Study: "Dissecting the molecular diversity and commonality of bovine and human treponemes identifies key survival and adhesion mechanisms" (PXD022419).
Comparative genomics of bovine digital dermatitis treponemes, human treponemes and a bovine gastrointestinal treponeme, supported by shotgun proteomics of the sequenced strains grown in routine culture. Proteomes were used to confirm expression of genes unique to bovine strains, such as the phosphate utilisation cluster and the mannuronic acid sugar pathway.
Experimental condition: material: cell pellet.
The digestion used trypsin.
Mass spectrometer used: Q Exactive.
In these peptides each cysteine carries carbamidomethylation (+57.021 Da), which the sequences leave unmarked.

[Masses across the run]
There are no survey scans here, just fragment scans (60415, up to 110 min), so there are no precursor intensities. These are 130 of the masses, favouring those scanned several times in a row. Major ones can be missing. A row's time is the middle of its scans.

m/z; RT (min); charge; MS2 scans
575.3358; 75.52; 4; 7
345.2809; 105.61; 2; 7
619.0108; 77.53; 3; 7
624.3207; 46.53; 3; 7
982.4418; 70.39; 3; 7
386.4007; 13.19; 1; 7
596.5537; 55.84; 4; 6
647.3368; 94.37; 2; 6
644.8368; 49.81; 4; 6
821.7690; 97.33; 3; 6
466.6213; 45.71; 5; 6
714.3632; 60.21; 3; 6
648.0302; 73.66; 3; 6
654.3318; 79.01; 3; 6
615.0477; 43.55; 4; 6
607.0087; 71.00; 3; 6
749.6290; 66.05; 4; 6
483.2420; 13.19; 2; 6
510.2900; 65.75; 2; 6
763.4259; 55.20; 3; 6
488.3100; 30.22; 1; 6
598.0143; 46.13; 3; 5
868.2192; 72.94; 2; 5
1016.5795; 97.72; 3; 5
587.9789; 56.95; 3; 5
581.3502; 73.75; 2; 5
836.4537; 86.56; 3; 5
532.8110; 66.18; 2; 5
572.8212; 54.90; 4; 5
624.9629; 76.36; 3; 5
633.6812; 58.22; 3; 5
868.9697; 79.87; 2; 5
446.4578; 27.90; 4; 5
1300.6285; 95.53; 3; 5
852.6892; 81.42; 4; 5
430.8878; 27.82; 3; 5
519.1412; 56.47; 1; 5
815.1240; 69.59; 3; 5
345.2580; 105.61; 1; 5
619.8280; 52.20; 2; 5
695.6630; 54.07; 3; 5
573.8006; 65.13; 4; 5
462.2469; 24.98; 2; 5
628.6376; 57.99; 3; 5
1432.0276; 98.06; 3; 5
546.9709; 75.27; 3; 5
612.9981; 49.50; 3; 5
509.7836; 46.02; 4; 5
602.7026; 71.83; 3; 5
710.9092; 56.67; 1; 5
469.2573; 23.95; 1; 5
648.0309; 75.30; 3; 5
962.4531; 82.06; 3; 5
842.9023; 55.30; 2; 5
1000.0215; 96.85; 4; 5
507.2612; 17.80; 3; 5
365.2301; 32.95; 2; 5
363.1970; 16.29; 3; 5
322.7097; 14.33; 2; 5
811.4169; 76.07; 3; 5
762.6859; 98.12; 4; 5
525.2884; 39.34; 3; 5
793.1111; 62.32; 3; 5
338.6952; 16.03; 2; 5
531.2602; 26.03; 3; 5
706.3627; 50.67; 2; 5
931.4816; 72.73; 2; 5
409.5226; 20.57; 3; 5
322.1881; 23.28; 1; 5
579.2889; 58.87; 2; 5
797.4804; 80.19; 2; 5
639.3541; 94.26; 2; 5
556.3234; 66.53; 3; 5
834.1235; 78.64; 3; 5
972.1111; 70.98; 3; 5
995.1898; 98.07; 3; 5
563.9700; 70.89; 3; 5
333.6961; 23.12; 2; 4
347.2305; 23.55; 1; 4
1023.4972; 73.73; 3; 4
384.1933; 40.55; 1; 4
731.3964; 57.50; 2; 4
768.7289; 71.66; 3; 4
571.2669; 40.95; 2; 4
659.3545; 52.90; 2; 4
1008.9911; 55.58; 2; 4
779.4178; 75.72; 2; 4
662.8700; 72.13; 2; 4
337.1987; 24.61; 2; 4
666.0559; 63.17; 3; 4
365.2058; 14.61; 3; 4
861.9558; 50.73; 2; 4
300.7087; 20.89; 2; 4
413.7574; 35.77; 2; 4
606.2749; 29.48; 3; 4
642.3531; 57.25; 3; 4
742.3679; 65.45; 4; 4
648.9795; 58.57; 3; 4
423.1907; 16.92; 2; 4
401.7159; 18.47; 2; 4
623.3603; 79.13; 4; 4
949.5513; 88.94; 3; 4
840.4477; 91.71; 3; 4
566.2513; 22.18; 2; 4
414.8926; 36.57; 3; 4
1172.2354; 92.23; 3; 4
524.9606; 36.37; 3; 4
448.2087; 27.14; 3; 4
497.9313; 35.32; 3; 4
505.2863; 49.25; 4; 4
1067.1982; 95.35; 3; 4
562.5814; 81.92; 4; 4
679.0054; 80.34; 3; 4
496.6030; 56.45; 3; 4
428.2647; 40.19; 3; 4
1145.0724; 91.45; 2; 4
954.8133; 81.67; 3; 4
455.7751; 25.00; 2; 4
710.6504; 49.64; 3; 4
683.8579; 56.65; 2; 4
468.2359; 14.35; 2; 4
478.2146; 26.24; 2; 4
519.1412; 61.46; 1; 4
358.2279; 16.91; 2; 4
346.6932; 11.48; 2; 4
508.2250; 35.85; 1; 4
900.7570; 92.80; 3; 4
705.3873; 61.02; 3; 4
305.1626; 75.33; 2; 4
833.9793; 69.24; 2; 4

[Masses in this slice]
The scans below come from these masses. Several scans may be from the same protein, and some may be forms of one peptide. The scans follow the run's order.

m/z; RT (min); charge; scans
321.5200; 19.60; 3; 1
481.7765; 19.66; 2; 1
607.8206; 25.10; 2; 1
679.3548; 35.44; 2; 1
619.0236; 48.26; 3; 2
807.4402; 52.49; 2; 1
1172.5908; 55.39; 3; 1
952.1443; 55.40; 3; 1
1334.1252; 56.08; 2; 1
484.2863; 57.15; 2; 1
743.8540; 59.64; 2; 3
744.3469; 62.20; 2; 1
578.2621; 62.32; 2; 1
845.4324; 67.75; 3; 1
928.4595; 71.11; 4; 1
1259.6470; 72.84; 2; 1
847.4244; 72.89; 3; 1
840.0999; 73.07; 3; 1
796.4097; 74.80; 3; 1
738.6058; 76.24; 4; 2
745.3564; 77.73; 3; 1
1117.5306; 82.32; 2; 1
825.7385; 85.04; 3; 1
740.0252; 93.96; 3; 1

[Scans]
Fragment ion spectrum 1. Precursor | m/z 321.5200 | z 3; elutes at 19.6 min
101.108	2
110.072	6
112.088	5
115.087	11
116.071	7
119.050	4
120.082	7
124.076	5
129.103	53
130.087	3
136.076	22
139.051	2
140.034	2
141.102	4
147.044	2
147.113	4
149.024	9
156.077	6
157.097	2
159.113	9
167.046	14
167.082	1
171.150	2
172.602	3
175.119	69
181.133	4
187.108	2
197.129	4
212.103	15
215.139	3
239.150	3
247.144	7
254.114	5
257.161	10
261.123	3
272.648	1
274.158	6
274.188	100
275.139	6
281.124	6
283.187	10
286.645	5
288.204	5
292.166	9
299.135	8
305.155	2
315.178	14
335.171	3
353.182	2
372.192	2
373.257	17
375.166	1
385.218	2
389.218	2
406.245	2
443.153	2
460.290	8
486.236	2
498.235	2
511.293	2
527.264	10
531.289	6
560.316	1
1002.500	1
Fragment assignments: 175.12: y(1)+, 274.19: y(2)+, 373.26: y(3)+, 460.29: y(4)+, 292.17: b(2)+, 389.22: b(3)+, 257.16: y(2)-NH3+, 274.16: b(2)-H2O+, 275.14: b(2)-NH3+, 372.19: b(3)-NH3+, 486.24: b(4)-NH3+, 286.65: b(5)-H2O++, 101.11: a(1)+, 159.11: internal SV-CO, 187.11: internal SV, 212.10: internal PN, 261.12: internal YP, 281.12: internal PNS-H2O, 299.14: internal PNS, 375.17: internal YPN, 112.09: imm R-NH3, 136.08: imm Y
Call: KYPNSVVR (99%)
Protein: CheR methyltransferase, SAM binding domain protein (cheR, A0A0B7GXL6, Treponema phagedenis)

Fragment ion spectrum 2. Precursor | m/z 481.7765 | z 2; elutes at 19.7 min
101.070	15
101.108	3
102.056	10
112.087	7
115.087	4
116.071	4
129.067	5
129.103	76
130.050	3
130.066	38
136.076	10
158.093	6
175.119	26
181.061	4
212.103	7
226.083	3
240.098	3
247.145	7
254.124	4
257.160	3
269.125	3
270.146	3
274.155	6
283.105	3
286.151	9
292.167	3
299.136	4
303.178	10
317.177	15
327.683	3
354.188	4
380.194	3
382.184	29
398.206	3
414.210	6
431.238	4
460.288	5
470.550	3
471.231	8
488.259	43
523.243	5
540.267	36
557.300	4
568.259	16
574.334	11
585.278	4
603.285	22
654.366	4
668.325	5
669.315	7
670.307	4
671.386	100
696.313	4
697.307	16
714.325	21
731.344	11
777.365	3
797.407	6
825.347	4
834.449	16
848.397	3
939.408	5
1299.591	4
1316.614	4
Same neutral mass as scan 1, at another charge and at about the same time. Recurring here: that scan's b(2)+, y(1)+ and y(4)+.
Fragment assignments: 175.12: y(1)+, 460.29: y(4)+, 574.33: y(5)+, 671.39: y(6)+, 834.45: y(7)+, 292.17: b(2)+, 158.09: y(1)-NH3+, 257.16: y(2)-NH3+, 557.30: y(5)-NH3+, 654.37: y(6)-NH3+, 327.68: y(6)-NH3++, 274.16: b(2)-H2O+, 101.11: a(1)+, 299.14: internal PNS, 398.21: internal PNSV, 112.09: imm R-NH3, 136.08: imm Y
Call: KYPNSVVR (99%)
Protein: CheR methyltransferase, SAM binding domain protein (cheR, A0A0B7GXL6, Treponema phagedenis)
Likely interfering peptide: QNRWEQDGQQR (3+), giving 303.18: y(2)+, 431.24: y(3)+, 488.26: y(4)+, 603.29: y(5)+, 731.34: y(6)+, 1316.61: y(10)+

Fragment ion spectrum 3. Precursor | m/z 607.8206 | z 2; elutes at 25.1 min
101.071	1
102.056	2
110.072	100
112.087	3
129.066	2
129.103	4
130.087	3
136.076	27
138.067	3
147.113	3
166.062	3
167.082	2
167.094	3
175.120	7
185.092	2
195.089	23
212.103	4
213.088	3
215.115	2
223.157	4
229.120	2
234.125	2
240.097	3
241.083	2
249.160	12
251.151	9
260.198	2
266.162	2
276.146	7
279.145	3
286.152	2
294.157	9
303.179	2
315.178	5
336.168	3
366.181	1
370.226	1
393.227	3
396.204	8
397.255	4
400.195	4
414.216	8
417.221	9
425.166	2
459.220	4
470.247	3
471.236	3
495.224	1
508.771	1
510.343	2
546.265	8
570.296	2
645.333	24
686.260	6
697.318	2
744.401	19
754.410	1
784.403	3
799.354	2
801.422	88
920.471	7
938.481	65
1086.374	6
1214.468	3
Fragment assignments: 175.12: y(1)+, 303.18: y(3)+, 417.22: y(4)+, 546.27: y(5)+, 645.33: y(6)+, 744.40: y(7)+, 801.42: y(8)+, 938.48: y(9)+, 414.22: b(3)+, 471.24: b(4)+, 215.12: y(2)-NH3+, 286.15: y(3)-NH3+, 400.20: y(4)-NH3+, 784.40: y(8)-NH3+, 920.47: y(9)-H2O+, 396.20: b(3)-H2O+, 249.16: a(2)+, 101.07: internal AG-CO, 129.07: internal AG, 167.09: internal HG-CO, 195.09: internal HG, 223.16: internal IH-CO, 229.12: internal VE, 251.15: internal IH, 294.16: internal HGV, 393.23: internal HGVV, 102.06: imm E, 110.07: imm H, 112.09: imm R-NH3, 136.08: imm Y
Call: YIHGVVENAGR (99%)
Protein: CheR methyltransferase, SAM binding domain protein (cheR, A0A0B7GXL6, Treponema phagedenis)

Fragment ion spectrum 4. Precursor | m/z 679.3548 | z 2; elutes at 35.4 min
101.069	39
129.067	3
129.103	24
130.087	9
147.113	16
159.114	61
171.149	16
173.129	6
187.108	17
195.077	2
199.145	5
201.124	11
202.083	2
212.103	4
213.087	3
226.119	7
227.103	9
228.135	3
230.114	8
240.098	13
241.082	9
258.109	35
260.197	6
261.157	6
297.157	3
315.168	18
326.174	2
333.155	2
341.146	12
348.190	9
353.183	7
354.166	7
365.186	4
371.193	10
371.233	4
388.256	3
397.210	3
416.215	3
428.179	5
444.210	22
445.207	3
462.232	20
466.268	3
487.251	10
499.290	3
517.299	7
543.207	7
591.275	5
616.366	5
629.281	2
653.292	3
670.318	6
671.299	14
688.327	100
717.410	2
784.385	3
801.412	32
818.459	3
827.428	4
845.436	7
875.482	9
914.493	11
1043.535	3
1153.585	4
Fragment assignments: 147.11: y(1)+, 261.16: y(2)+, 348.19: y(3)+, 462.23: y(4)+, 591.28: y(5)+, 688.33: y(6)+, 801.41: y(7)+, 914.49: y(8)+, 1043.54: y(9)+, 187.11: b(2)+, 315.17: b(3)+, 444.21: b(4)+, 129.10: y(1)-H2O+, 130.09: y(1)-NH3+, 445.21: y(4)-NH3+, 670.32: y(6)-H2O+, 671.30: y(6)-NH3+, 784.39: y(7)-NH3+, 1153.59: y(10)-H2O+, 297.16: b(3)-H2O+, 159.11: a(2)+, 416.22: a(4)+, 202.08: internal NS, 227.10: internal PE, 228.14: internal VQ, 230.11: internal QE-CO, 240.10: internal QE-H2O, 258.11: internal QE, 341.15: internal PEN, 353.18: internal QEI-H2O, 371.19: internal QEI, 428.18: internal PENS
Call: SVQEILPENSNK (99%)
Protein: CheR methyltransferase, SAM binding domain protein (cheR, A0A0B7GXL6, Treponema phagedenis)

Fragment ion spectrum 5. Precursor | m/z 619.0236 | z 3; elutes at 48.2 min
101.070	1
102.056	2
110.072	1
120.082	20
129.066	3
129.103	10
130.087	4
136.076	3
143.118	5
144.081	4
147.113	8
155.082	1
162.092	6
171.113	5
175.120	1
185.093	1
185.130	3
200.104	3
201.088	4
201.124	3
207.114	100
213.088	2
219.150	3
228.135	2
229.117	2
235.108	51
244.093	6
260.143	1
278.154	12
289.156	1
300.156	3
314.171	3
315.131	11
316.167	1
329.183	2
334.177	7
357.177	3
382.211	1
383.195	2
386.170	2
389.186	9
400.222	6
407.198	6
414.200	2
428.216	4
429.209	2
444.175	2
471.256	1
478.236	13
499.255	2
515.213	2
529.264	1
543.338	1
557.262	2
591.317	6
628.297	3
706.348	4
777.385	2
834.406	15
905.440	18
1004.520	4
Fragment assignments: 175.12: y(1)+, 316.17: y(5)++, 428.22: y(7)-H2O++, 101.07: imm Q, 102.06: imm E
Call: LKTTGVVILGQNEVMPR (60%) / other (40%)
Protein: CheR methyltransferase, SAM binding domain protein (cheR, A0A0B7GXL6, Treponema phagedenis), if the peptide is right
Likely interfering peptide: SFVAGADIAEMK (2+), giving 147.11: y(1)+, 235.11: b(2)+, 278.15: y(2)+, 334.18: b(3)+, 407.20: y(3)+, 478.24: y(4)+, 591.32: y(5)+, 706.35: y(6)+, 777.39: y(7)+, 834.41: y(8)+, 905.44: y(9)+

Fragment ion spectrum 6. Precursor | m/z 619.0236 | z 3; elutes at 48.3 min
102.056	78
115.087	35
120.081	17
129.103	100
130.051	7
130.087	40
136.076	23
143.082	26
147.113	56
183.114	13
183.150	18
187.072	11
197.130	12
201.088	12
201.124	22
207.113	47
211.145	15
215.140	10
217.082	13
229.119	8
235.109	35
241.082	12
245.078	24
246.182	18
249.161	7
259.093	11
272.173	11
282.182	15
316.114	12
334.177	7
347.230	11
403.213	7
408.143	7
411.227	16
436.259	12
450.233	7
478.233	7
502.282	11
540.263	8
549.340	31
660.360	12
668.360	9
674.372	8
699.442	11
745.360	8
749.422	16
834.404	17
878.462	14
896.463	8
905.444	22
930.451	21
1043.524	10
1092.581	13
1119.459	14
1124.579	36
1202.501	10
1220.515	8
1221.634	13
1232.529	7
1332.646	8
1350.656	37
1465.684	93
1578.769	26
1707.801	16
Fragment assignments: 272.17: y(2)+, 403.21: y(3)+, 502.28: y(4)+, 745.36: y(6)+, 930.45: y(8)+, 1043.52: y(9)+, 699.44: b(7)+, 102.06: imm E
Call: LKTTGVVILGQNEVMPR (90%)
Protein: CheR methyltransferase, SAM binding domain protein (cheR, A0A0B7GXL6, Treponema phagedenis)
Likely interfering peptide: EVKPLAEEIDEEERFPSETVK (4+), giving 147.11: y(1)+, 229.12: b(2)+, 246.18: y(2)+, 347.23: y(3)+, 660.36: y(6)+, 1124.58: b(10)+, 1350.66: y(11)+, 1465.68: y(12)+, 1578.77: y(13)+, 1707.80: y(14)+

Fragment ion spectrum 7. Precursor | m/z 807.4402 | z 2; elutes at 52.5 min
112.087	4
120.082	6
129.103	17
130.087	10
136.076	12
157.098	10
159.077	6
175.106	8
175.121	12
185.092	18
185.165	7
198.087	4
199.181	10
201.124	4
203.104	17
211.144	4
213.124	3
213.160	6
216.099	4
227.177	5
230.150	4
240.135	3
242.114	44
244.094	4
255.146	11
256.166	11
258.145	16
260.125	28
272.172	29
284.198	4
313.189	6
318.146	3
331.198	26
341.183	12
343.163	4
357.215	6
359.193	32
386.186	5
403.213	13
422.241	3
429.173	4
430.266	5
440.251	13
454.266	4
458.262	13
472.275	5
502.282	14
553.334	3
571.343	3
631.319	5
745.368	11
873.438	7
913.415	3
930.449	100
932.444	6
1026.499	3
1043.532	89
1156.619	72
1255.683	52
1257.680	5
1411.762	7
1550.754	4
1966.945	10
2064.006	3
Relative to scan 6, this peptide measures about 241.18 Da lighter. Shared peaks include that scan's y(2)+, y(3)+, y(4)+, y(6)+, y(8)+ and y(9)+. Shifted by that mass: scan 6's b(7)+ to 458.26 (b(5)+ here).
Fragment assignments: 175.12: y(1)+, 272.17: y(2)+, 403.21: y(3)+, 502.28: y(4)+, 631.32: y(5)+, 745.37: y(6)+, 930.45: y(8)+, 1043.53: y(9)+, 1156.62: y(10)+, 1255.68: y(11)+, 203.10: b(2)+, 260.13: b(3)+, 359.19: b(4)+, 458.26: b(5)+, 571.34: b(6)+, 255.15: y(2)-NH3+, 386.19: y(3)-NH3+, 913.42: y(8)-NH3+, 1026.50: y(9)-NH3+, 185.09: b(2)-H2O+, 242.11: b(3)-H2O+, 341.18: b(4)-H2O+, 440.25: b(5)-H2O+, 553.33: b(6)-H2O+, 175.11: a(2)+, 331.20: a(4)+, 430.27: a(5)+, 129.10: internal GV-CO, 157.10: internal GV, 159.08: internal TG, 185.17: internal VI-CO, 199.18: internal IL-CO, 213.16: internal VI, 216.10: internal NE-CO, 227.18: internal IL, 240.14: internal TGV-H2O, 244.09: internal NE, 256.17: internal GVV, 258.15: internal TGV, 284.20: internal ILG, 343.16: internal NEV, 357.22: internal TGVV, 429.17: internal GQNE, 112.09: imm R-NH3
Call: TTGVVILGQNEVMPR (99%)
Protein: CheR methyltransferase, SAM binding domain protein (cheR, A0A0B7GXL6, Treponema phagedenis)

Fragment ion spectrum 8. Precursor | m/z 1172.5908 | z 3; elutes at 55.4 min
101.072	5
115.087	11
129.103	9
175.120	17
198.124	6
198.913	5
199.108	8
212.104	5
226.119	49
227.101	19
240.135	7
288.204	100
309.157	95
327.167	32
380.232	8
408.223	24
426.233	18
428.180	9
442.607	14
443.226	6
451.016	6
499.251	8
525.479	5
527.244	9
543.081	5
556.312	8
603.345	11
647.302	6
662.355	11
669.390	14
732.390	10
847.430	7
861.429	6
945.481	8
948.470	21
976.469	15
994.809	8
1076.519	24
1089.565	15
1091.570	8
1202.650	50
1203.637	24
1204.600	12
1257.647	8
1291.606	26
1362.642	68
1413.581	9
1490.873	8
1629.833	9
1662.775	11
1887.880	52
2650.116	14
Fragment assignments: 175.12: y(1)+, 288.20: y(2)+, 603.35: y(5)+, 732.39: y(6)+, 861.43: y(7)+, 948.47: y(8)+, 1076.52: y(9)+, 1204.60: y(10)+, 1291.61: y(11)+, 1362.64: y(12)+, 1662.78: y(15)+, 1629.83: y(29)++, 662.36: b(6)+, 847.43: b(8)+, 976.47: b(9)+, 1089.57: b(10)+, 1202.65: b(11)+, 240.14: b(3)-H2O+, 198.12: internal PQ-CO, 199.11: internal PE-CO, 226.12: internal PQ, 227.10: internal PE, 309.16: internal PQT-H2O, 327.17: internal PQT, 426.23: internal PQTV, 428.18: internal PESN, 443.23: internal KGQE, 527.24: internal PESNV, 101.07: imm Q
Call: VSAEFKGQEILPQTVPESNVASQQSEESLDIR (99%)
Protein: CheR methyltransferase, SAM binding domain protein (cheR, A0A0B7GXL6, Treponema phagedenis)

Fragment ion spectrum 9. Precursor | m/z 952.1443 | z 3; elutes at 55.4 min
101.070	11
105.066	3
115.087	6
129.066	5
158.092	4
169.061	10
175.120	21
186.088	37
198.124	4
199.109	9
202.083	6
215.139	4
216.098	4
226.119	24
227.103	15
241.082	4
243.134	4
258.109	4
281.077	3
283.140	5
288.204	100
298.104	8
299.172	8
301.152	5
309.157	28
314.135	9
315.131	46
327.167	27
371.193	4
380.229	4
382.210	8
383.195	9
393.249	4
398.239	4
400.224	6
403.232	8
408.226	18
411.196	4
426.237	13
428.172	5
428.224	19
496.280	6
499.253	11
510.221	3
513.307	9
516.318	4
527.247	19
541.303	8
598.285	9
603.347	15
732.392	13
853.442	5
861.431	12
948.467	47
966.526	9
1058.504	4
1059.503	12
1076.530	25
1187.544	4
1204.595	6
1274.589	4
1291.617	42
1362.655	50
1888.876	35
Compared with scan 8, this peptide measures about 661.34 Da lighter. The peaks in common include that scan's y(5)+, y(6)+, y(7)+, y(8)+, y(9)+, y(10)+, y(11)+ and y(12)+. Shifted by that mass: scan 8's b(8)+ to 186.09 (b(2)+ here), b(9)+ to 315.13 (b(3)+ here), b(11)+ to 541.30 (b(5)+ here).
Fragment assignments: 175.12: y(1)+, 288.20: y(2)+, 403.23: y(3)+, 516.32: y(4)+, 603.35: y(5)+, 732.39: y(6)+, 861.43: y(7)+, 948.47: y(8)+, 1076.53: y(9)+, 1204.60: y(10)+, 1291.62: y(11)+, 1362.66: y(12)+, 1888.88: y(17)+, 186.09: b(2)+, 315.13: b(3)+, 541.30: b(5)+, 966.53: b(9)+, 1058.50: y(9)-H2O+, 1059.50: y(9)-NH3+, 1274.59: y(11)-NH3+, 169.06: b(2)-NH3+, 298.10: b(3)-NH3+, 158.09: a(2)+, 513.31: a(5)+, 198.12: internal PQ-CO, 199.11: internal PE-CO, 202.08: internal SN, 215.14: internal EI-CO, 216.10: internal SQ, 226.12: internal PQ, 227.10: internal PE, 243.13: internal EI, 258.11: internal QE, 283.14: internal SNV-H2O, 301.15: internal SNV, 309.16: internal PQT-H2O, 314.14: internal PES, 327.17: internal PQT, 371.19: internal QEI, 426.24: internal PQTV, 527.25: internal PESNV, 598.29: internal PESNVA
Call: GQEILPQTVPESNVASQQSEESLDIR (99%)
Protein: CheR methyltransferase, SAM binding domain protein (cheR, A0A0B7GXL6, Treponema phagedenis)

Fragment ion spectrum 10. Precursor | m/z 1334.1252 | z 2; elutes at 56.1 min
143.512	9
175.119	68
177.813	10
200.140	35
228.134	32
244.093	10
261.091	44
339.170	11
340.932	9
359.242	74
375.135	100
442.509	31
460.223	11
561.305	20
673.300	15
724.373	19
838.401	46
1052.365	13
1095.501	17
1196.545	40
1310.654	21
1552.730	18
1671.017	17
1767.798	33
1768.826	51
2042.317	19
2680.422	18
Fragment assignments: 175.12: y(1)+, 359.24: y(3)+, 561.31: y(5)+, 724.37: y(6)+, 838.40: y(7)+, 1095.50: y(9)+, 1196.55: y(10)+, 1552.73: y(13)+, 1767.80: y(15)+, 261.09: b(2)+, 375.14: b(3)+, 673.30: b(6)+, 200.14: internal NI-CO, 228.13: internal NI, 244.09: internal EN
Call: MENINANINTNEITQENYSDALR (99%)
Protein: CheR methyltransferase, SAM binding domain protein (cheR, A0A0B7GXL6, Treponema phagedenis)

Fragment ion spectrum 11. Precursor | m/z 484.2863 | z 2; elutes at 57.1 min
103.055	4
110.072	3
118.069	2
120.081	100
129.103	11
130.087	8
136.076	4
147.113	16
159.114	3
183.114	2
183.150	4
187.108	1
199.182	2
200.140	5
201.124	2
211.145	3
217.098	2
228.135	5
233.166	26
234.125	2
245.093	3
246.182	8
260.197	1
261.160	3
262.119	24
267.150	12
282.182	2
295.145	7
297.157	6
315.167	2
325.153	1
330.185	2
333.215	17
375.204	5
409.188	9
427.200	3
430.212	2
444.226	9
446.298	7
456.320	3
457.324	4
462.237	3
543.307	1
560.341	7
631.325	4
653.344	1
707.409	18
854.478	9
Fragment assignments: 147.11: y(1)+, 246.18: y(2)+, 333.22: y(3)+, 446.30: y(4)+, 560.34: y(5)+, 707.41: y(6)+, 854.48: y(7)+, 261.16: b(2)+, 129.10: y(1)-H2O+, 130.09: y(1)-NH3+, 233.17: a(2)+, 159.11: internal SV-CO, 183.11: internal IS-H2O, 187.11: internal SV, 200.14: internal NI-CO, 201.12: internal IS, 228.14: internal NI, 234.13: internal FN-CO, 262.12: internal FN, 267.15: internal FF-CO, 295.15: internal FF, 297.16: internal NIS-H2O, 315.17: internal NIS, 375.20: internal FNI, 409.19: internal FFN, 462.24: internal FNIS, 120.08: imm F
Call: IFFNISVK (99%)
Protein: CheR methyltransferase, SAM binding domain protein (cheR, A0A0B7GXL6, Treponema phagedenis)

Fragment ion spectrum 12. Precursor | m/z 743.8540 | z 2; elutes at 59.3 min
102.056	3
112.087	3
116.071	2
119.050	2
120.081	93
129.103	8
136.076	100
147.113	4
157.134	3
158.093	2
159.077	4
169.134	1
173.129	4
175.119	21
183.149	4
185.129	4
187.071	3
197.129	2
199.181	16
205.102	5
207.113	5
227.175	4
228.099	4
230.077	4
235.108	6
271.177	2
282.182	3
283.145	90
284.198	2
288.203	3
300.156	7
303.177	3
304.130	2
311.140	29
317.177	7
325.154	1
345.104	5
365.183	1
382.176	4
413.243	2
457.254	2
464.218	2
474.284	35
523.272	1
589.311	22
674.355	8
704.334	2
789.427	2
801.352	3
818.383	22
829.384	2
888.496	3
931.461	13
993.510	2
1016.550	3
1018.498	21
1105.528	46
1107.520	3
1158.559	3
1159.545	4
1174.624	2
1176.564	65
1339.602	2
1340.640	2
Fragment assignments: 175.12: y(1)+, 288.20: y(2)+, 474.28: y(3)+, 589.31: y(4)+, 704.33: y(5)+, 818.38: y(6)+, 931.46: y(7)+, 1018.50: y(8)+, 1105.53: y(9)+, 1176.56: y(10)+, 311.14: b(2)+, 382.18: b(3)+, 158.09: y(1)-NH3+, 271.18: y(2)-NH3+, 457.25: y(3)-NH3+, 801.35: y(6)-NH3+, 1158.56: y(10)-H2O+, 1159.55: y(10)-NH3+, 283.15: a(2)+, 159.08: internal AS, 207.11: internal YA-CO, 230.08: internal ND, 235.11: internal YA, 345.10: internal NDD, 112.09: imm R-NH3, 120.08: imm F, 136.08: imm Y
Call: FYASSINDDWLR (99%)
Protein: CheR methyltransferase, SAM binding domain protein (cheR, A0A0B7GXL6, Treponema phagedenis)

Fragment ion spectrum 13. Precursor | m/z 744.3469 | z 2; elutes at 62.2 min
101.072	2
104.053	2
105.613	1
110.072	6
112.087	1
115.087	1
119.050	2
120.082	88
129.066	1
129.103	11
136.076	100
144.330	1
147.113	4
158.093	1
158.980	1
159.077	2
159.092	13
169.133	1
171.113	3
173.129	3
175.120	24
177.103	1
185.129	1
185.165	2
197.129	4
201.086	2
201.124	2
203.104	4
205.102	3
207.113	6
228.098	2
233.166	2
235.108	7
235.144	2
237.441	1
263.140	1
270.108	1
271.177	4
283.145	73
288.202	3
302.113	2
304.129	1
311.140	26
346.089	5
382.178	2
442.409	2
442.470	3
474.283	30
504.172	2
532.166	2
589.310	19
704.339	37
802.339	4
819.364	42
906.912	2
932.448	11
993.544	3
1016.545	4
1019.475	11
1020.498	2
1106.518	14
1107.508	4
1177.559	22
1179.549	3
Compared with scan 12, the neutral mass is about 0.99 Da heavier. Shared peaks include that scan's b(2)+, b(3)+, y(1)+, y(2)+, y(3)+, y(4)+ and y(5)+. Moved by the same mass: that scan's y(6)+ to 819.36, y(7)+ to 932.45, y(8)+ to 1019.48, y(9)+ to 1106.52, y(10)+ to 1177.56.
Fragment assignments: 175.12: y(1)+, 288.20: y(2)+, 474.28: y(3)+, 589.31: y(4)+, 704.34: y(5)+, 819.36: y(6)+, 932.45: y(7)+, 1019.48: y(8)+, 1106.52: y(9)+, 1177.56: y(10)+, 311.14: b(2)+, 382.18: b(3)+, 158.09: y(1)-NH3+, 271.18: y(2)-NH3+, 802.34: y(6)-NH3+, 283.15: a(2)+, 159.08: internal AS, 173.13: internal SI-CO, 201.12: internal SI, 207.11: internal YA-CO, 235.11: internal YA, 302.11: internal DW, 346.09: internal N[Deamidated]DD, 532.17: internal N[Deamidated]DDW, 112.09: imm R-NH3, 120.08: imm F, 136.08: imm Y, 159.09: imm W
Call: FYASSIN[Deamidated]DDWLR (99%)
Protein: CheR methyltransferase, SAM binding domain protein (cheR, A0A0B7GXL6, Treponema phagedenis)

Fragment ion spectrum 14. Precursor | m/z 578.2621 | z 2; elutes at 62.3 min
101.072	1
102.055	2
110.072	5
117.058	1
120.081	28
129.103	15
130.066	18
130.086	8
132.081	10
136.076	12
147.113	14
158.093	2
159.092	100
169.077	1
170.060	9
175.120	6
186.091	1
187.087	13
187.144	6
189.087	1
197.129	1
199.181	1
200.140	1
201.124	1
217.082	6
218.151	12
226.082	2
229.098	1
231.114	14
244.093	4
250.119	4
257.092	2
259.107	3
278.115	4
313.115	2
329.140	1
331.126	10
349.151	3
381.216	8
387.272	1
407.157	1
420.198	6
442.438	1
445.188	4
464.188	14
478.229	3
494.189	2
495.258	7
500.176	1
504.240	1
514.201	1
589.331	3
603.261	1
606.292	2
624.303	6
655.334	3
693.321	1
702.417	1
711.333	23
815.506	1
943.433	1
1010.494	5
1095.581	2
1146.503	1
Fragment assignments: 147.11: y(1)+, 218.15: y(2)+, 381.22: y(3)+, 495.26: y(4)+, 624.30: y(5)+, 711.33: y(6)+, 259.11: b(2)+, 445.19: b(3)+, 129.10: y(1)-H2O+, 130.09: y(1)-NH3+, 200.14: y(2)-H2O+, 201.12: y(2)-NH3+, 478.23: y(4)-NH3+, 606.29: y(5)-H2O+, 693.32: y(6)-H2O+, 231.11: a(2)+, 189.09: internal SE-CO, 217.08: internal SE, 226.08: internal EN-H2O, 244.09: internal EN, 250.12: internal NY-CO, 278.12: internal NY, 313.12: internal SEN-H2O, 331.13: internal SEN, 349.15: internal NYA, 407.16: internal ENY, 494.19: internal SENY, 101.07: imm Q, 102.06: imm E, 120.08: imm F, 136.08: imm Y, 159.09: imm W
Call: [Gln->pyro-Glu]-QFWSENYAK (99%)
Protein: CheR methyltransferase, SAM binding domain protein (cheR, A0A0B7GXL6, Treponema phagedenis)

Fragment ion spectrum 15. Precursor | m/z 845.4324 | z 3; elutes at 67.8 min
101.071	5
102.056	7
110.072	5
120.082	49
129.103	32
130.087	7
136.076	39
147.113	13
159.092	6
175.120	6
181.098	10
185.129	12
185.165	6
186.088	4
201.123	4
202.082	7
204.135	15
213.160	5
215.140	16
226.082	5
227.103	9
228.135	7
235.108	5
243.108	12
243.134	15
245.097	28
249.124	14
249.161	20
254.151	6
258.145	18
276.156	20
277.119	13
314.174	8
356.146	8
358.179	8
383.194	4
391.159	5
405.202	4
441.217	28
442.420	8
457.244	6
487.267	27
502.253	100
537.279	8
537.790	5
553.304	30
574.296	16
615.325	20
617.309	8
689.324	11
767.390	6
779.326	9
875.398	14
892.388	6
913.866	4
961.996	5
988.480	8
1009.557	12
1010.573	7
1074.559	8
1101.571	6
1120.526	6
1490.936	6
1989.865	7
Fragment assignments: 147.11: y(1)+, 276.16: y(2)+, 405.20: y(3)+, 502.25: y(4)+, 615.33: y(5)+, 537.28: y(9)++, 779.33: b(7)+, 892.39: b(8)+, 129.10: y(1)-H2O+, 130.09: y(1)-NH3+, 258.15: y(2)-H2O+, 1009.56: y(9)-CH4SO+, 988.48: b(9)-NH3+, 249.16: a(2)+, 356.15: internal PEE, 358.18: internal PM[Oxidation]L, 102.06: imm E, 136.08: imm Y
Call: IYANDSDLLAISNAPM[Oxidation]LTIPEEK (90%)
Protein: CheR methyltransferase, SAM binding domain protein (cheR, A0A0B7GXL6, Treponema phagedenis)
Likely interfering peptide: FENQALLWDSPWGK (2+), giving 204.14: y(2)+, 277.12: b(2)+, 487.27: y(4)+, 574.30: y(5)+, 689.32: y(6)+, 1101.57: y(9)+

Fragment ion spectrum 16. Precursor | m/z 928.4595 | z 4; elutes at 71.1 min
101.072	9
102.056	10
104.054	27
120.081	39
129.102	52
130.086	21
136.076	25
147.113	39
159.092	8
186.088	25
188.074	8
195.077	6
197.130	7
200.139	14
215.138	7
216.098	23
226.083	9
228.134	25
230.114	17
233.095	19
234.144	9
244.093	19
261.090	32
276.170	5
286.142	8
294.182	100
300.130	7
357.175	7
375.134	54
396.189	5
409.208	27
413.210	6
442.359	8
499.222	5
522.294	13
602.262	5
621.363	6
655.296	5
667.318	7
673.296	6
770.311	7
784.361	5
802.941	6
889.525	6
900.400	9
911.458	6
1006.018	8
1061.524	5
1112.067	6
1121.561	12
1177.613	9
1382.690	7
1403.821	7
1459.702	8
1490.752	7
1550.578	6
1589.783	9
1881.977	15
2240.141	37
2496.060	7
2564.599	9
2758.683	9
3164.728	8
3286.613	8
Against scan 10, the neutral mass is about 1043.57 Da heavier. Recurring here: that scan's b(2)+, b(3)+ and b(6)+. Shifted by that mass: that scan's y(7)+ to 1881.98 (y(16)+ here), y(10)+ to 2240.14 (y(19)+ here).
Fragment assignments: 147.11: y(1)+, 294.18: y(2)+, 409.21: y(3)+, 522.29: y(4)+, 621.36: y(5)+, 802.94: y(14)++, 1881.98: y(16)+, 1006.02: y(17)++, 2240.14: y(19)+, 261.09: b(2)+, 375.13: b(3)+, 602.26: b(5)+, 673.30: b(6)+, 129.10: y(1)-H2O+, 130.09: y(1)-NH3+, 276.17: y(2)-H2O+, 1061.52: y(18)-NH3++, 1112.07: y(19)-NH3++, 655.30: b(6)-H2O+, 770.31: b(7)-NH3+, 233.10: a(2)+, 186.09: internal NA, 197.13: internal IT-H2O, 200.14: internal NI-CO, 215.14: internal IT, 216.10: internal NT, 226.08: internal EN-H2O, 228.13: internal NI, 230.11: internal TQ, 244.09: internal EN, 300.13: internal NAN, 357.18: internal ENI, 101.07: imm Q, 102.06: imm E, 104.05: imm M, 120.08: imm F, 136.08: imm Y
Call: MENINANINTNEITQENYSDALREQLAVIDFK (90%)
Protein: CheR methyltransferase, SAM binding domain protein (cheR, A0A0B7GXL6, Treponema phagedenis)

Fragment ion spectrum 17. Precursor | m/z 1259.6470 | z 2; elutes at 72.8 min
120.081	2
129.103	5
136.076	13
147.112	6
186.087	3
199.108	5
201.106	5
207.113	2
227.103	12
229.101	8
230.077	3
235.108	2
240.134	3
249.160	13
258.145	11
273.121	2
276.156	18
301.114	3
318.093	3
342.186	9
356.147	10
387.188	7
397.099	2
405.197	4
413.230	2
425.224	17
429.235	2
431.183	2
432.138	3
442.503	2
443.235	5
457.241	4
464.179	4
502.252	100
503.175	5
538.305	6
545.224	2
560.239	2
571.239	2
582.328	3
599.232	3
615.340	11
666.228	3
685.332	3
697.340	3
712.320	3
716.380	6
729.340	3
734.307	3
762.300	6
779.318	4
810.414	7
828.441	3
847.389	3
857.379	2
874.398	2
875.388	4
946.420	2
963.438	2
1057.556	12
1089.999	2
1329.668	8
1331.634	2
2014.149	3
Relative to scan 15, this peptide measures about 16.00 Da lighter. Recurring here: that scan's b(7)+, y(1)+, y(2)+, y(3)+, y(4)+ and y(5)+.
Fragment assignments: 147.11: y(1)+, 276.16: y(2)+, 405.20: y(3)+, 502.25: y(4)+, 615.34: y(5)+, 716.38: y(6)+, 1057.56: y(9)+, 1329.67: y(12)+, 779.32: b(7)+, 129.10: y(1)-H2O+, 258.15: y(2)-H2O+, 387.19: y(3)-H2O+, 560.24: b(5)-NH3+, 874.40: b(8)-H2O+, 249.16: a(2)+, 186.09: internal AN, 199.11: internal PE-CO, 201.11: internal PM-CO, 207.11: internal YA-CO, 227.10: internal PE, 229.10: internal PM, 230.08: internal ND, 235.11: internal YA, 273.12: internal SNA, 301.11: internal AND, 318.09: internal DSD, 342.19: internal PML, 356.15: internal PEE, 429.24: internal SDLL, 432.14: internal NDSD, 443.24: internal PMLT, 464.18: internal YAND, 136.08: imm Y
Call: IYANDSDLLAISNAPMLTIPEEK (90%)
Protein: CheR methyltransferase, SAM binding domain protein (cheR, A0A0B7GXL6, Treponema phagedenis)

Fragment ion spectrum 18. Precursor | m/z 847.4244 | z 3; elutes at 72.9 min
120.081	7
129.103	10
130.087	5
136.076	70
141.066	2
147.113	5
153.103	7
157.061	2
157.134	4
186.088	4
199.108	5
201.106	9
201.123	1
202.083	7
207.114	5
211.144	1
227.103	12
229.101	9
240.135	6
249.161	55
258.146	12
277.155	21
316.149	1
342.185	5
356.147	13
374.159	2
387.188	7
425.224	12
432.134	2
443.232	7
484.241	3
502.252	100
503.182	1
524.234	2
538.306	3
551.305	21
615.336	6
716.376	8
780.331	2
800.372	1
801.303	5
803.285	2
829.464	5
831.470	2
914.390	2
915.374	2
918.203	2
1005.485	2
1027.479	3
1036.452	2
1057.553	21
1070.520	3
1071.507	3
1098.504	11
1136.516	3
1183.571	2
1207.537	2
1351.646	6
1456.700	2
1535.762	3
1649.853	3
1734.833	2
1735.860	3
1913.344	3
Relative to scan 17, this peptide measures about 21.97 Da heavier. Recurring here: that scan's y(1)+, y(4)+, y(5)+, y(6)+ and y(9)+. Shifted by that mass: that scan's b(7)+ to 801.30.
Fragment assignments: 147.11: y(1)+, 502.25: y(4)+, 615.34: y(5)+, 716.38: y(6)+, 829.46: y(7)+, 1057.55: y(9)+, 277.16: b(2)+, 801.30: b(7)+, 914.39: b(8)+, 1027.48: b(9)+, 1098.50: b(10)+, 129.10: y(1)-H2O+, 130.09: y(1)-NH3+, 258.15: y(2)-H2O+, 387.19: y(3)-H2O+, 484.24: y(4)-H2O+, 249.16: a(2)+, 1070.52: a(10)+, 186.09: internal AN, 199.11: internal PE-CO, 201.11: internal PM-CO, 201.12: internal IS, 202.08: internal SN, 211.14: internal IP, 227.10: internal PE, 229.10: internal PM, 316.15: internal SDL, 342.19: internal PML, 356.15: internal PEE, 443.23: internal PMLT, 136.08: imm Y
Call: IYANDSDLLAISNAPMLTIPEEK, carrying a sodium ion in place of a proton (+21.982 Da) at an undetermined site (90%)
Protein: CheR methyltransferase, SAM binding domain protein (cheR, A0A0B7GXL6, Treponema phagedenis)

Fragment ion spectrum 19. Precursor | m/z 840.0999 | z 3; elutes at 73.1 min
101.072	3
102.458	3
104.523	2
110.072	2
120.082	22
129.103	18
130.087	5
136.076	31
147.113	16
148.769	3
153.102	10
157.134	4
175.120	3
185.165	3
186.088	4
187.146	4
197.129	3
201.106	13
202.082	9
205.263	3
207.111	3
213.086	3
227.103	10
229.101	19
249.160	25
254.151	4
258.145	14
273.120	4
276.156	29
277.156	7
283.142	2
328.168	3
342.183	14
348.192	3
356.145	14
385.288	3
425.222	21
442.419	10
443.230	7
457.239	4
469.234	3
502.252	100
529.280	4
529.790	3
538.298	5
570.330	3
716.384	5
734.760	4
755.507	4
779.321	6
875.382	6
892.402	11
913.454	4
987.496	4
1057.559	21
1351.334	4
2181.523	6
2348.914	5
The same neutral mass as scan 17, in a different charge state and at about the same time. The peaks in common include that scan's b(7)+, y(1)+, y(2)+, y(4)+, y(6)+ and y(9)+.
Fragment assignments: 147.11: y(1)+, 276.16: y(2)+, 502.25: y(4)+, 716.38: y(6)+, 1057.56: y(9)+, 529.28: y(9)++, 277.16: b(2)+, 348.19: b(3)+, 779.32: b(7)+, 892.40: b(8)+, 129.10: y(1)-H2O+, 130.09: y(1)-NH3+, 258.15: y(2)-H2O+, 875.38: b(8)-NH3+, 249.16: a(2)+, 186.09: internal AN, 201.11: internal PM-CO, 202.08: internal SN, 227.10: internal PE, 229.10: internal PM, 273.12: internal SNA, 283.14: internal NAP, 342.18: internal PML, 356.15: internal PEE, 443.23: internal PMLT, 136.08: imm Y
Call: IYANDSDLLAISNAPMLTIPEEK (90%)
Protein: CheR methyltransferase, SAM binding domain protein (cheR, A0A0B7GXL6, Treponema phagedenis)

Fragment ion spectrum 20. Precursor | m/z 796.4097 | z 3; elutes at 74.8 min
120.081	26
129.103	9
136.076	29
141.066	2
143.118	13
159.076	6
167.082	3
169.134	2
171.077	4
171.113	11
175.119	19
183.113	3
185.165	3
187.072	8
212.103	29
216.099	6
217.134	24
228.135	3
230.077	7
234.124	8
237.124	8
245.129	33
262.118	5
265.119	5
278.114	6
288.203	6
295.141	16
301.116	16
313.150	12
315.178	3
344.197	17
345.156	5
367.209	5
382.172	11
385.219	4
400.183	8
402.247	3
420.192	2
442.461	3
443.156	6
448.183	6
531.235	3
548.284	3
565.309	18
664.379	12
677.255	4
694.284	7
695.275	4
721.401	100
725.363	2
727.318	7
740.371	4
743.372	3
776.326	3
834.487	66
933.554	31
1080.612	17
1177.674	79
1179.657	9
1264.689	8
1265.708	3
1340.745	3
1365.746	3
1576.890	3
Fragment assignments: 175.12: y(1)+, 288.20: y(2)+, 402.25: y(3)+, 565.31: y(4)+, 664.38: y(5)+, 721.40: y(6)+, 834.49: y(7)+, 933.55: y(8)+, 1080.61: y(9)+, 1177.67: y(10)+, 1365.75: y(12)+, 187.07: b(2)+, 301.12: b(3)+, 448.18: b(4)+, 385.22: y(3)-NH3+, 548.28: y(4)-NH3+, 694.28: b(6)-H2O+, 695.28: b(6)-NH3+, 159.08: a(2)+, 143.12: internal IG-CO, 171.11: internal IG, 212.10: internal PN, 216.10: internal NT, 217.13: internal PF-CO, 228.14: internal NL, 230.08: internal DN, 234.12: internal NF-CO, 237.12: internal TY-CO, 245.13: internal PF, 262.12: internal NF, 265.12: internal TY, 278.11: internal YN, 295.14: internal PNT-H2O, 313.15: internal PNT, 344.20: internal PFV, 400.18: internal PNTS, 120.08: imm F, 136.08: imm Y
Call: ADNFTYVPNTSPFVIGVYNLR (99%)
Protein: CheR methyltransferase, SAM binding domain protein (cheR, A0A0B7GXL6, Treponema phagedenis)

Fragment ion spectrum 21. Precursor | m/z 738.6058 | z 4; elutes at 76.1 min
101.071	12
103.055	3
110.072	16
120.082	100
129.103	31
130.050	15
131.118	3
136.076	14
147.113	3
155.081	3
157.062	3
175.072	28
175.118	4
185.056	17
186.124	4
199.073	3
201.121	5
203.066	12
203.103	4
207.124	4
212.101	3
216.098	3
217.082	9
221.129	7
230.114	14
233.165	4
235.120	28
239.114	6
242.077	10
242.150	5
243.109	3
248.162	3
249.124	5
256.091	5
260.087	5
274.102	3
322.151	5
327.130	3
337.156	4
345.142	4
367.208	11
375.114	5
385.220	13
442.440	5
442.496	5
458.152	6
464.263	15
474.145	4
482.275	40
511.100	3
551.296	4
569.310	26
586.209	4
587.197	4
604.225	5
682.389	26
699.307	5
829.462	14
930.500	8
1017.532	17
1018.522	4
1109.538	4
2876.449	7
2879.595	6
Fragment assignments: 147.11: y(1)+, 248.16: y(2)+, 385.22: y(3)+, 482.28: y(4)+, 569.31: y(5)+, 682.39: y(6)+, 829.46: y(7)+, 930.50: y(8)+, 1017.53: y(9)+, 203.07: b(2)+, 260.09: b(3)+, 375.11: b(4)+, 604.23: b(6)+, 129.10: y(1)-H2O+, 367.21: y(3)-H2O+, 464.26: y(4)-H2O+, 551.30: y(5)-H2O+, 1109.54: y(19)-NH3++, 185.06: b(2)-H2O+, 242.08: b(3)-H2O+, 458.15: b(5)-H2O+, 586.21: b(6)-H2O+, 587.20: b(6)-NH3+, 699.31: b(7)-H2O+, 175.07: a(2)+, 199.07: internal DT-H2O, 207.12: internal PH-CO, 217.08: internal DT, 221.13: internal TF-CO, 230.11: internal TQ, 235.12: internal PH, 239.11: internal HT, 242.15: internal QL, 243.11: internal QN, 249.12: internal TF, 256.09: internal GDT-H2O, 274.10: internal GDT, 322.15: internal SPH, 327.13: internal DTQ-H2O, 345.14: internal DTQ, 474.15: internal NEDD, 101.07: imm Q, 110.07: imm H, 120.08: imm F
Call: DSGDTQLQNEDDVKEFLSTFLSPHTK (99%)
Protein: CheR methyltransferase, SAM binding domain protein (cheR, A0A0B7GXL6, Treponema phagedenis)

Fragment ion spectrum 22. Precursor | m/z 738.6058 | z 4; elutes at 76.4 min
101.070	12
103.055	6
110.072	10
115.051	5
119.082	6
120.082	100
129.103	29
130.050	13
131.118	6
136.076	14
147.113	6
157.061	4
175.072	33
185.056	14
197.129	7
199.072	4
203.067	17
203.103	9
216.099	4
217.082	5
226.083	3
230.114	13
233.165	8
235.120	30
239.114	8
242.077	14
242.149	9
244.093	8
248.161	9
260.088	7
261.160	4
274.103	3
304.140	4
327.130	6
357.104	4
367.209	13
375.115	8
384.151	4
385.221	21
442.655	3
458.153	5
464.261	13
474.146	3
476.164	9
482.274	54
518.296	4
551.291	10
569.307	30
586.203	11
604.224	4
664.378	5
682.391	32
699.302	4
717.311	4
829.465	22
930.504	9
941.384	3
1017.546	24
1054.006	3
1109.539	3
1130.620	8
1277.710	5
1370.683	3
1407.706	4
Same precursor as scan 21 and at about the same time. The peaks in common include scan 21's y(2)+, y(3)+, y(4)+, y(5)+, y(6)+, y(7)+, y(8)+ and y(9)+.
Fragment assignments: 147.11: y(1)+, 248.16: y(2)+, 385.22: y(3)+, 482.27: y(4)+, 569.31: y(5)+, 682.39: y(6)+, 829.47: y(7)+, 930.50: y(8)+, 1017.55: y(9)+, 1130.62: y(10)+, 1277.71: y(11)+, 1054.01: y(18)++, 203.07: b(2)+, 260.09: b(3)+, 375.12: b(4)+, 476.16: b(5)+, 604.22: b(6)+, 717.31: b(7)+, 129.10: y(1)-H2O+, 367.21: y(3)-H2O+, 464.26: y(4)-H2O+, 551.29: y(5)-H2O+, 664.38: y(6)-H2O+, 1109.54: y(19)-NH3++, 185.06: b(2)-H2O+, 242.08: b(3)-H2O+, 357.10: b(4)-H2O+, 458.15: b(5)-H2O+, 586.20: b(6)-H2O+, 699.30: b(7)-H2O+, 941.38: b(9)-H2O+, 175.07: a(2)+, 199.07: internal DT-H2O, 216.10: internal NE-CO, 217.08: internal DT, 226.08: internal NE-H2O, 230.11: internal TQ, 233.17: internal FL-CO, 235.12: internal PH, 239.11: internal HT, 242.15: internal QL, 244.09: internal NE, 261.16: internal FL, 274.10: internal GDT, 474.15: internal NEDD, 518.30: internal KEFL, 101.07: imm Q, 110.07: imm H, 120.08: imm F
Call: DSGDTQLQNEDDVKEFLSTFLSPHTK (99%)
Protein: CheR methyltransferase, SAM binding domain protein (cheR, A0A0B7GXL6, Treponema phagedenis)

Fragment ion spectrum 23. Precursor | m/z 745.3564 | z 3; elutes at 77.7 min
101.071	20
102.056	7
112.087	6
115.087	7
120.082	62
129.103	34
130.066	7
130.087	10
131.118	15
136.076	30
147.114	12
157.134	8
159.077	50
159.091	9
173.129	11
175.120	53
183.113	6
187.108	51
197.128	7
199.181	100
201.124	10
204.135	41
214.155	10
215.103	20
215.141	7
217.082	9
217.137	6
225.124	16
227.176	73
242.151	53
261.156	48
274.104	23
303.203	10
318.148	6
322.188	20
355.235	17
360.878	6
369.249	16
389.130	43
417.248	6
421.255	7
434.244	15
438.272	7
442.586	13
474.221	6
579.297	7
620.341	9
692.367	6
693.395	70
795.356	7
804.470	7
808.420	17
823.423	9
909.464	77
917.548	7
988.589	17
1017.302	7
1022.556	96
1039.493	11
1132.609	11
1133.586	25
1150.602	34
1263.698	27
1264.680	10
Fragment assignments: 175.12: y(1)+, 322.19: y(2)+, 579.30: y(4)+, 692.37: y(5)+, 823.42: y(6)+, 1039.49: y(8)+, 215.10: b(2)+, 187.11: a(2)+, 101.07: imm Q, 102.06: imm E, 112.09: imm R-NH3, 120.08: imm F
Call: DVLSFM[Oxidation]SASLQSEMLQEFR (85%) / other (15%)
Protein: CheR methyltransferase, SAM binding domain protein (cheR, A0A0B7GXL6, Treponema phagedenis)
Likely interfering peptide: SADDIALALSVMVGK (2+), giving 147.11: y(1)+, 159.08: b(2)+, 204.14: y(2)+, 274.10: b(3)+, 303.20: y(3)+, 389.13: b(4)+, 434.24: y(4)+, 620.34: y(6)+, 804.47: y(8)+, 917.55: y(9)+, 988.59: y(10)+

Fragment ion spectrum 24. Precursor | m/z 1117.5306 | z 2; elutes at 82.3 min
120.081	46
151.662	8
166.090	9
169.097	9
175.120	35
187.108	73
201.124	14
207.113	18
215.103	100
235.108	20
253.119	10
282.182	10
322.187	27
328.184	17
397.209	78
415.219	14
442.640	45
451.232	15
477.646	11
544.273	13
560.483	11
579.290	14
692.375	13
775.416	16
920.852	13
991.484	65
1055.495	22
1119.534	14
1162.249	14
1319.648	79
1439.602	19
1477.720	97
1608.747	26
Same neutral mass as scan 23, at another charge, but 5 min later. A modification may sit on another residue here, which would move the fragments between the two sites. The peaks in common include that scan's b(2)+, y(1)+, y(2)+, y(4)+ and y(5)+.
Fragment assignments: 175.12: y(1)+, 322.19: y(2)+, 451.23: y(3)+, 579.29: y(4)+, 692.38: y(5)+, 1055.50: y(8)+, 215.10: b(2)+, 328.18: b(3)+, 415.22: b(4)+, 775.42: y(6)-CH4SO+, 991.48: y(8)-CH4SO+, 397.21: b(4)-H2O+, 544.27: b(5)-H2O+, 187.11: a(2)+, 201.12: internal LS, 207.11: internal SF-CO, 235.11: internal SF, 120.08: imm F
Call: DVLSFMSASLQSEM[Oxidation]LQEFR (95%)
Protein: CheR methyltransferase, SAM binding domain protein (cheR, A0A0B7GXL6, Treponema phagedenis)

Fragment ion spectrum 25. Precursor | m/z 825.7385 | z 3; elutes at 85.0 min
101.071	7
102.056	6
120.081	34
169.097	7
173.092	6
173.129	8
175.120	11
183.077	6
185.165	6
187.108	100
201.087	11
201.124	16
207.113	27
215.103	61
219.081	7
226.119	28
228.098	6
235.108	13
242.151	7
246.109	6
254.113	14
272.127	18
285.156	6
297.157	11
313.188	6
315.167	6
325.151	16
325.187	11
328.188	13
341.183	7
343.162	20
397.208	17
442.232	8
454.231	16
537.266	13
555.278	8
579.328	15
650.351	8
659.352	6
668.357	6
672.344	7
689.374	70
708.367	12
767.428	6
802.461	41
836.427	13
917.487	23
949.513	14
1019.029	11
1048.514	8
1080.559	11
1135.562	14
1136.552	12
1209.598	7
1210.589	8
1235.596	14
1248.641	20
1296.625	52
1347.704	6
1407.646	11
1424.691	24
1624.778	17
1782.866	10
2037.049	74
Against scan 24, the neutral mass is about 241.15 Da heavier. Shared peaks include that scan's b(2)+ and b(3)+. Moved by the same mass: that scan's y(8)+ to 1296.63 (y(10)+ here).
Fragment assignments: 579.33: y(4)+, 708.37: y(5)+, 836.43: y(6)+, 949.51: y(7)+, 1080.56: y(8)+, 1209.60: y(9)+, 1296.63: y(10)+, 1424.69: y(11)+, 1782.87: y(15)+, 215.10: b(2)+, 328.19: b(3)+, 1407.65: y(11)-NH3+, 397.21: b(4)-H2O+, 187.11: a(2)+, 228.10: internal SAS-H2O, 246.11: internal SAS, 101.07: imm Q, 102.06: imm E, 120.08: imm F
Call: DVLSFMSASLQSEMLQEFREK (99%)
Protein: CheR methyltransferase, SAM binding domain protein (cheR, A0A0B7GXL6, Treponema phagedenis)

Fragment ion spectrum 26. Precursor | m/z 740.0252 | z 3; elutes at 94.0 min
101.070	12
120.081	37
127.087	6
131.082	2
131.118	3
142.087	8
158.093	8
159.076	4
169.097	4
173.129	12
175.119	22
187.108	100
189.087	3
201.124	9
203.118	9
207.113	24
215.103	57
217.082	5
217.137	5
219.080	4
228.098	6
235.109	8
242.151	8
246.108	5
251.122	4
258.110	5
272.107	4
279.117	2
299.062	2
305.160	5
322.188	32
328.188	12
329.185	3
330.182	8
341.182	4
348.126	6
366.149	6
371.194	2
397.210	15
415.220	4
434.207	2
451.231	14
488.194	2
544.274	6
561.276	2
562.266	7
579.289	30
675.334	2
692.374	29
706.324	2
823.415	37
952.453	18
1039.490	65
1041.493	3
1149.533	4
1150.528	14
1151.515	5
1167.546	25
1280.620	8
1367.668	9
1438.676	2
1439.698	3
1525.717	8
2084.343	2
Compared with scan 24, the neutral mass is about 15.99 Da lighter. Shared peaks include scan 24's b(2)+, b(3)+, b(4)+, y(1)+, y(2)+, y(3)+, y(4)+ and y(5)+. Moved by the same mass: that scan's y(8)+ to 1039.49.
Fragment assignments: 175.12: y(1)+, 322.19: y(2)+, 451.23: y(3)+, 579.29: y(4)+, 692.37: y(5)+, 823.42: y(6)+, 952.45: y(7)+, 1039.49: y(8)+, 1167.55: y(9)+, 1367.67: y(11)+, 215.10: b(2)+, 328.19: b(3)+, 415.22: b(4)+, 158.09: y(1)-NH3+, 305.16: y(2)-NH3+, 434.21: y(3)-NH3+, 561.28: y(4)-H2O+, 562.27: y(4)-NH3+, 1149.53: y(9)-H2O+, 1150.53: y(9)-NH3+, 397.21: b(4)-H2O+, 544.27: b(5)-H2O+, 187.11: a(2)+, 131.08: internal SA-CO, 159.08: internal SA, 173.13: internal LS-CO, 189.09: internal SE-CO, 201.12: internal LS, 207.11: internal SF-CO, 217.08: internal SE, 219.08: internal MS, 228.10: internal SAS-H2O, 235.11: internal SF, 242.15: internal LQ, 246.11: internal SAS, 251.12: internal FM-CO, 258.11: internal QE, 279.12: internal FM, 329.19: internal SLQ, 366.15: internal SFM, 371.19: internal LQE, 101.07: imm Q, 120.08: imm F
Call: DVLSFMSASLQSEMLQEFR (99%)
Protein: CheR methyltransferase, SAM binding domain protein (cheR, A0A0B7GXL6, Treponema phagedenis)

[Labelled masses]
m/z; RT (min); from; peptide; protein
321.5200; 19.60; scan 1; KYPNSVVR; cheR
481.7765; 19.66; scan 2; KYPNSVVR; cheR
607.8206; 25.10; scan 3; YIHGVVENAGR; cheR
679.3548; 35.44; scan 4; SVQEILPENSNK; cheR
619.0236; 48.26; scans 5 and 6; LKTTGVVILGQNEVMPR; cheR
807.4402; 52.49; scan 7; TTGVVILGQNEVMPR; cheR
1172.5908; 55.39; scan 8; VSAEFKGQEILPQTVPESNVASQQSEESLDIR; cheR
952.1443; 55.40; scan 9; GQEILPQTVPESNVASQQSEESLDIR; cheR
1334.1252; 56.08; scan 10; MENINANINTNEITQENYSDALR; cheR
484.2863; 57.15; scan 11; IFFNISVK; cheR
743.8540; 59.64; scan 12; FYASSINDDWLR; cheR
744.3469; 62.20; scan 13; FYASSIN[Deamidated]DDWLR; cheR
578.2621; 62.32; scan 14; [Gln->pyro-Glu]-QFWSENYAK; cheR
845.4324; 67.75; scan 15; IYANDSDLLAISNAPM[Oxidation]LTIPEEK; cheR
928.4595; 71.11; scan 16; MENINANINTNEITQENYSDALREQLAVIDFK; cheR
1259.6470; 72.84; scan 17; IYANDSDLLAISNAPMLTIPEEK; cheR
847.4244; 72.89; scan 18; IYANDSDLLAISNAPMLTIPEEK, carrying a sodium ion in place of a proton (+21.982 Da) at an undetermined site; cheR
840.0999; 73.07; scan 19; IYANDSDLLAISNAPMLTIPEEK; cheR
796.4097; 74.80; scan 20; ADNFTYVPNTSPFVIGVYNLR; cheR
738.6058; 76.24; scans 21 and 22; DSGDTQLQNEDDVKEFLSTFLSPHTK; cheR
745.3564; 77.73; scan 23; DVLSFM[Oxidation]SASLQSEMLQEFR; cheR
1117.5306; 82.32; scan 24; DVLSFMSASLQSEM[Oxidation]LQEFR; cheR
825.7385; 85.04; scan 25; DVLSFMSASLQSEMLQEFREK; cheR
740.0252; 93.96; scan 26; DVLSFMSASLQSEMLQEFR; cheR

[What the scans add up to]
- Scans 1, 2, 3, 4, 6, 7, 8, 9, 10, 11, 12, 13, 14, 15, 16, 17, 18, 19, 20, 21, 22, 23, 24, 25 and 26: 17 peptides of CheR methyltransferase, SAM binding domain protein (cheR, A0A0B7GXL6, Treponema phagedenis). These scans cover residues 1-32, 56-76, 87-94, 146-156, 176-207, 219-230, 241-287, 312-342 and 392-429 of its 447 residues. Scan 5 may belong here too.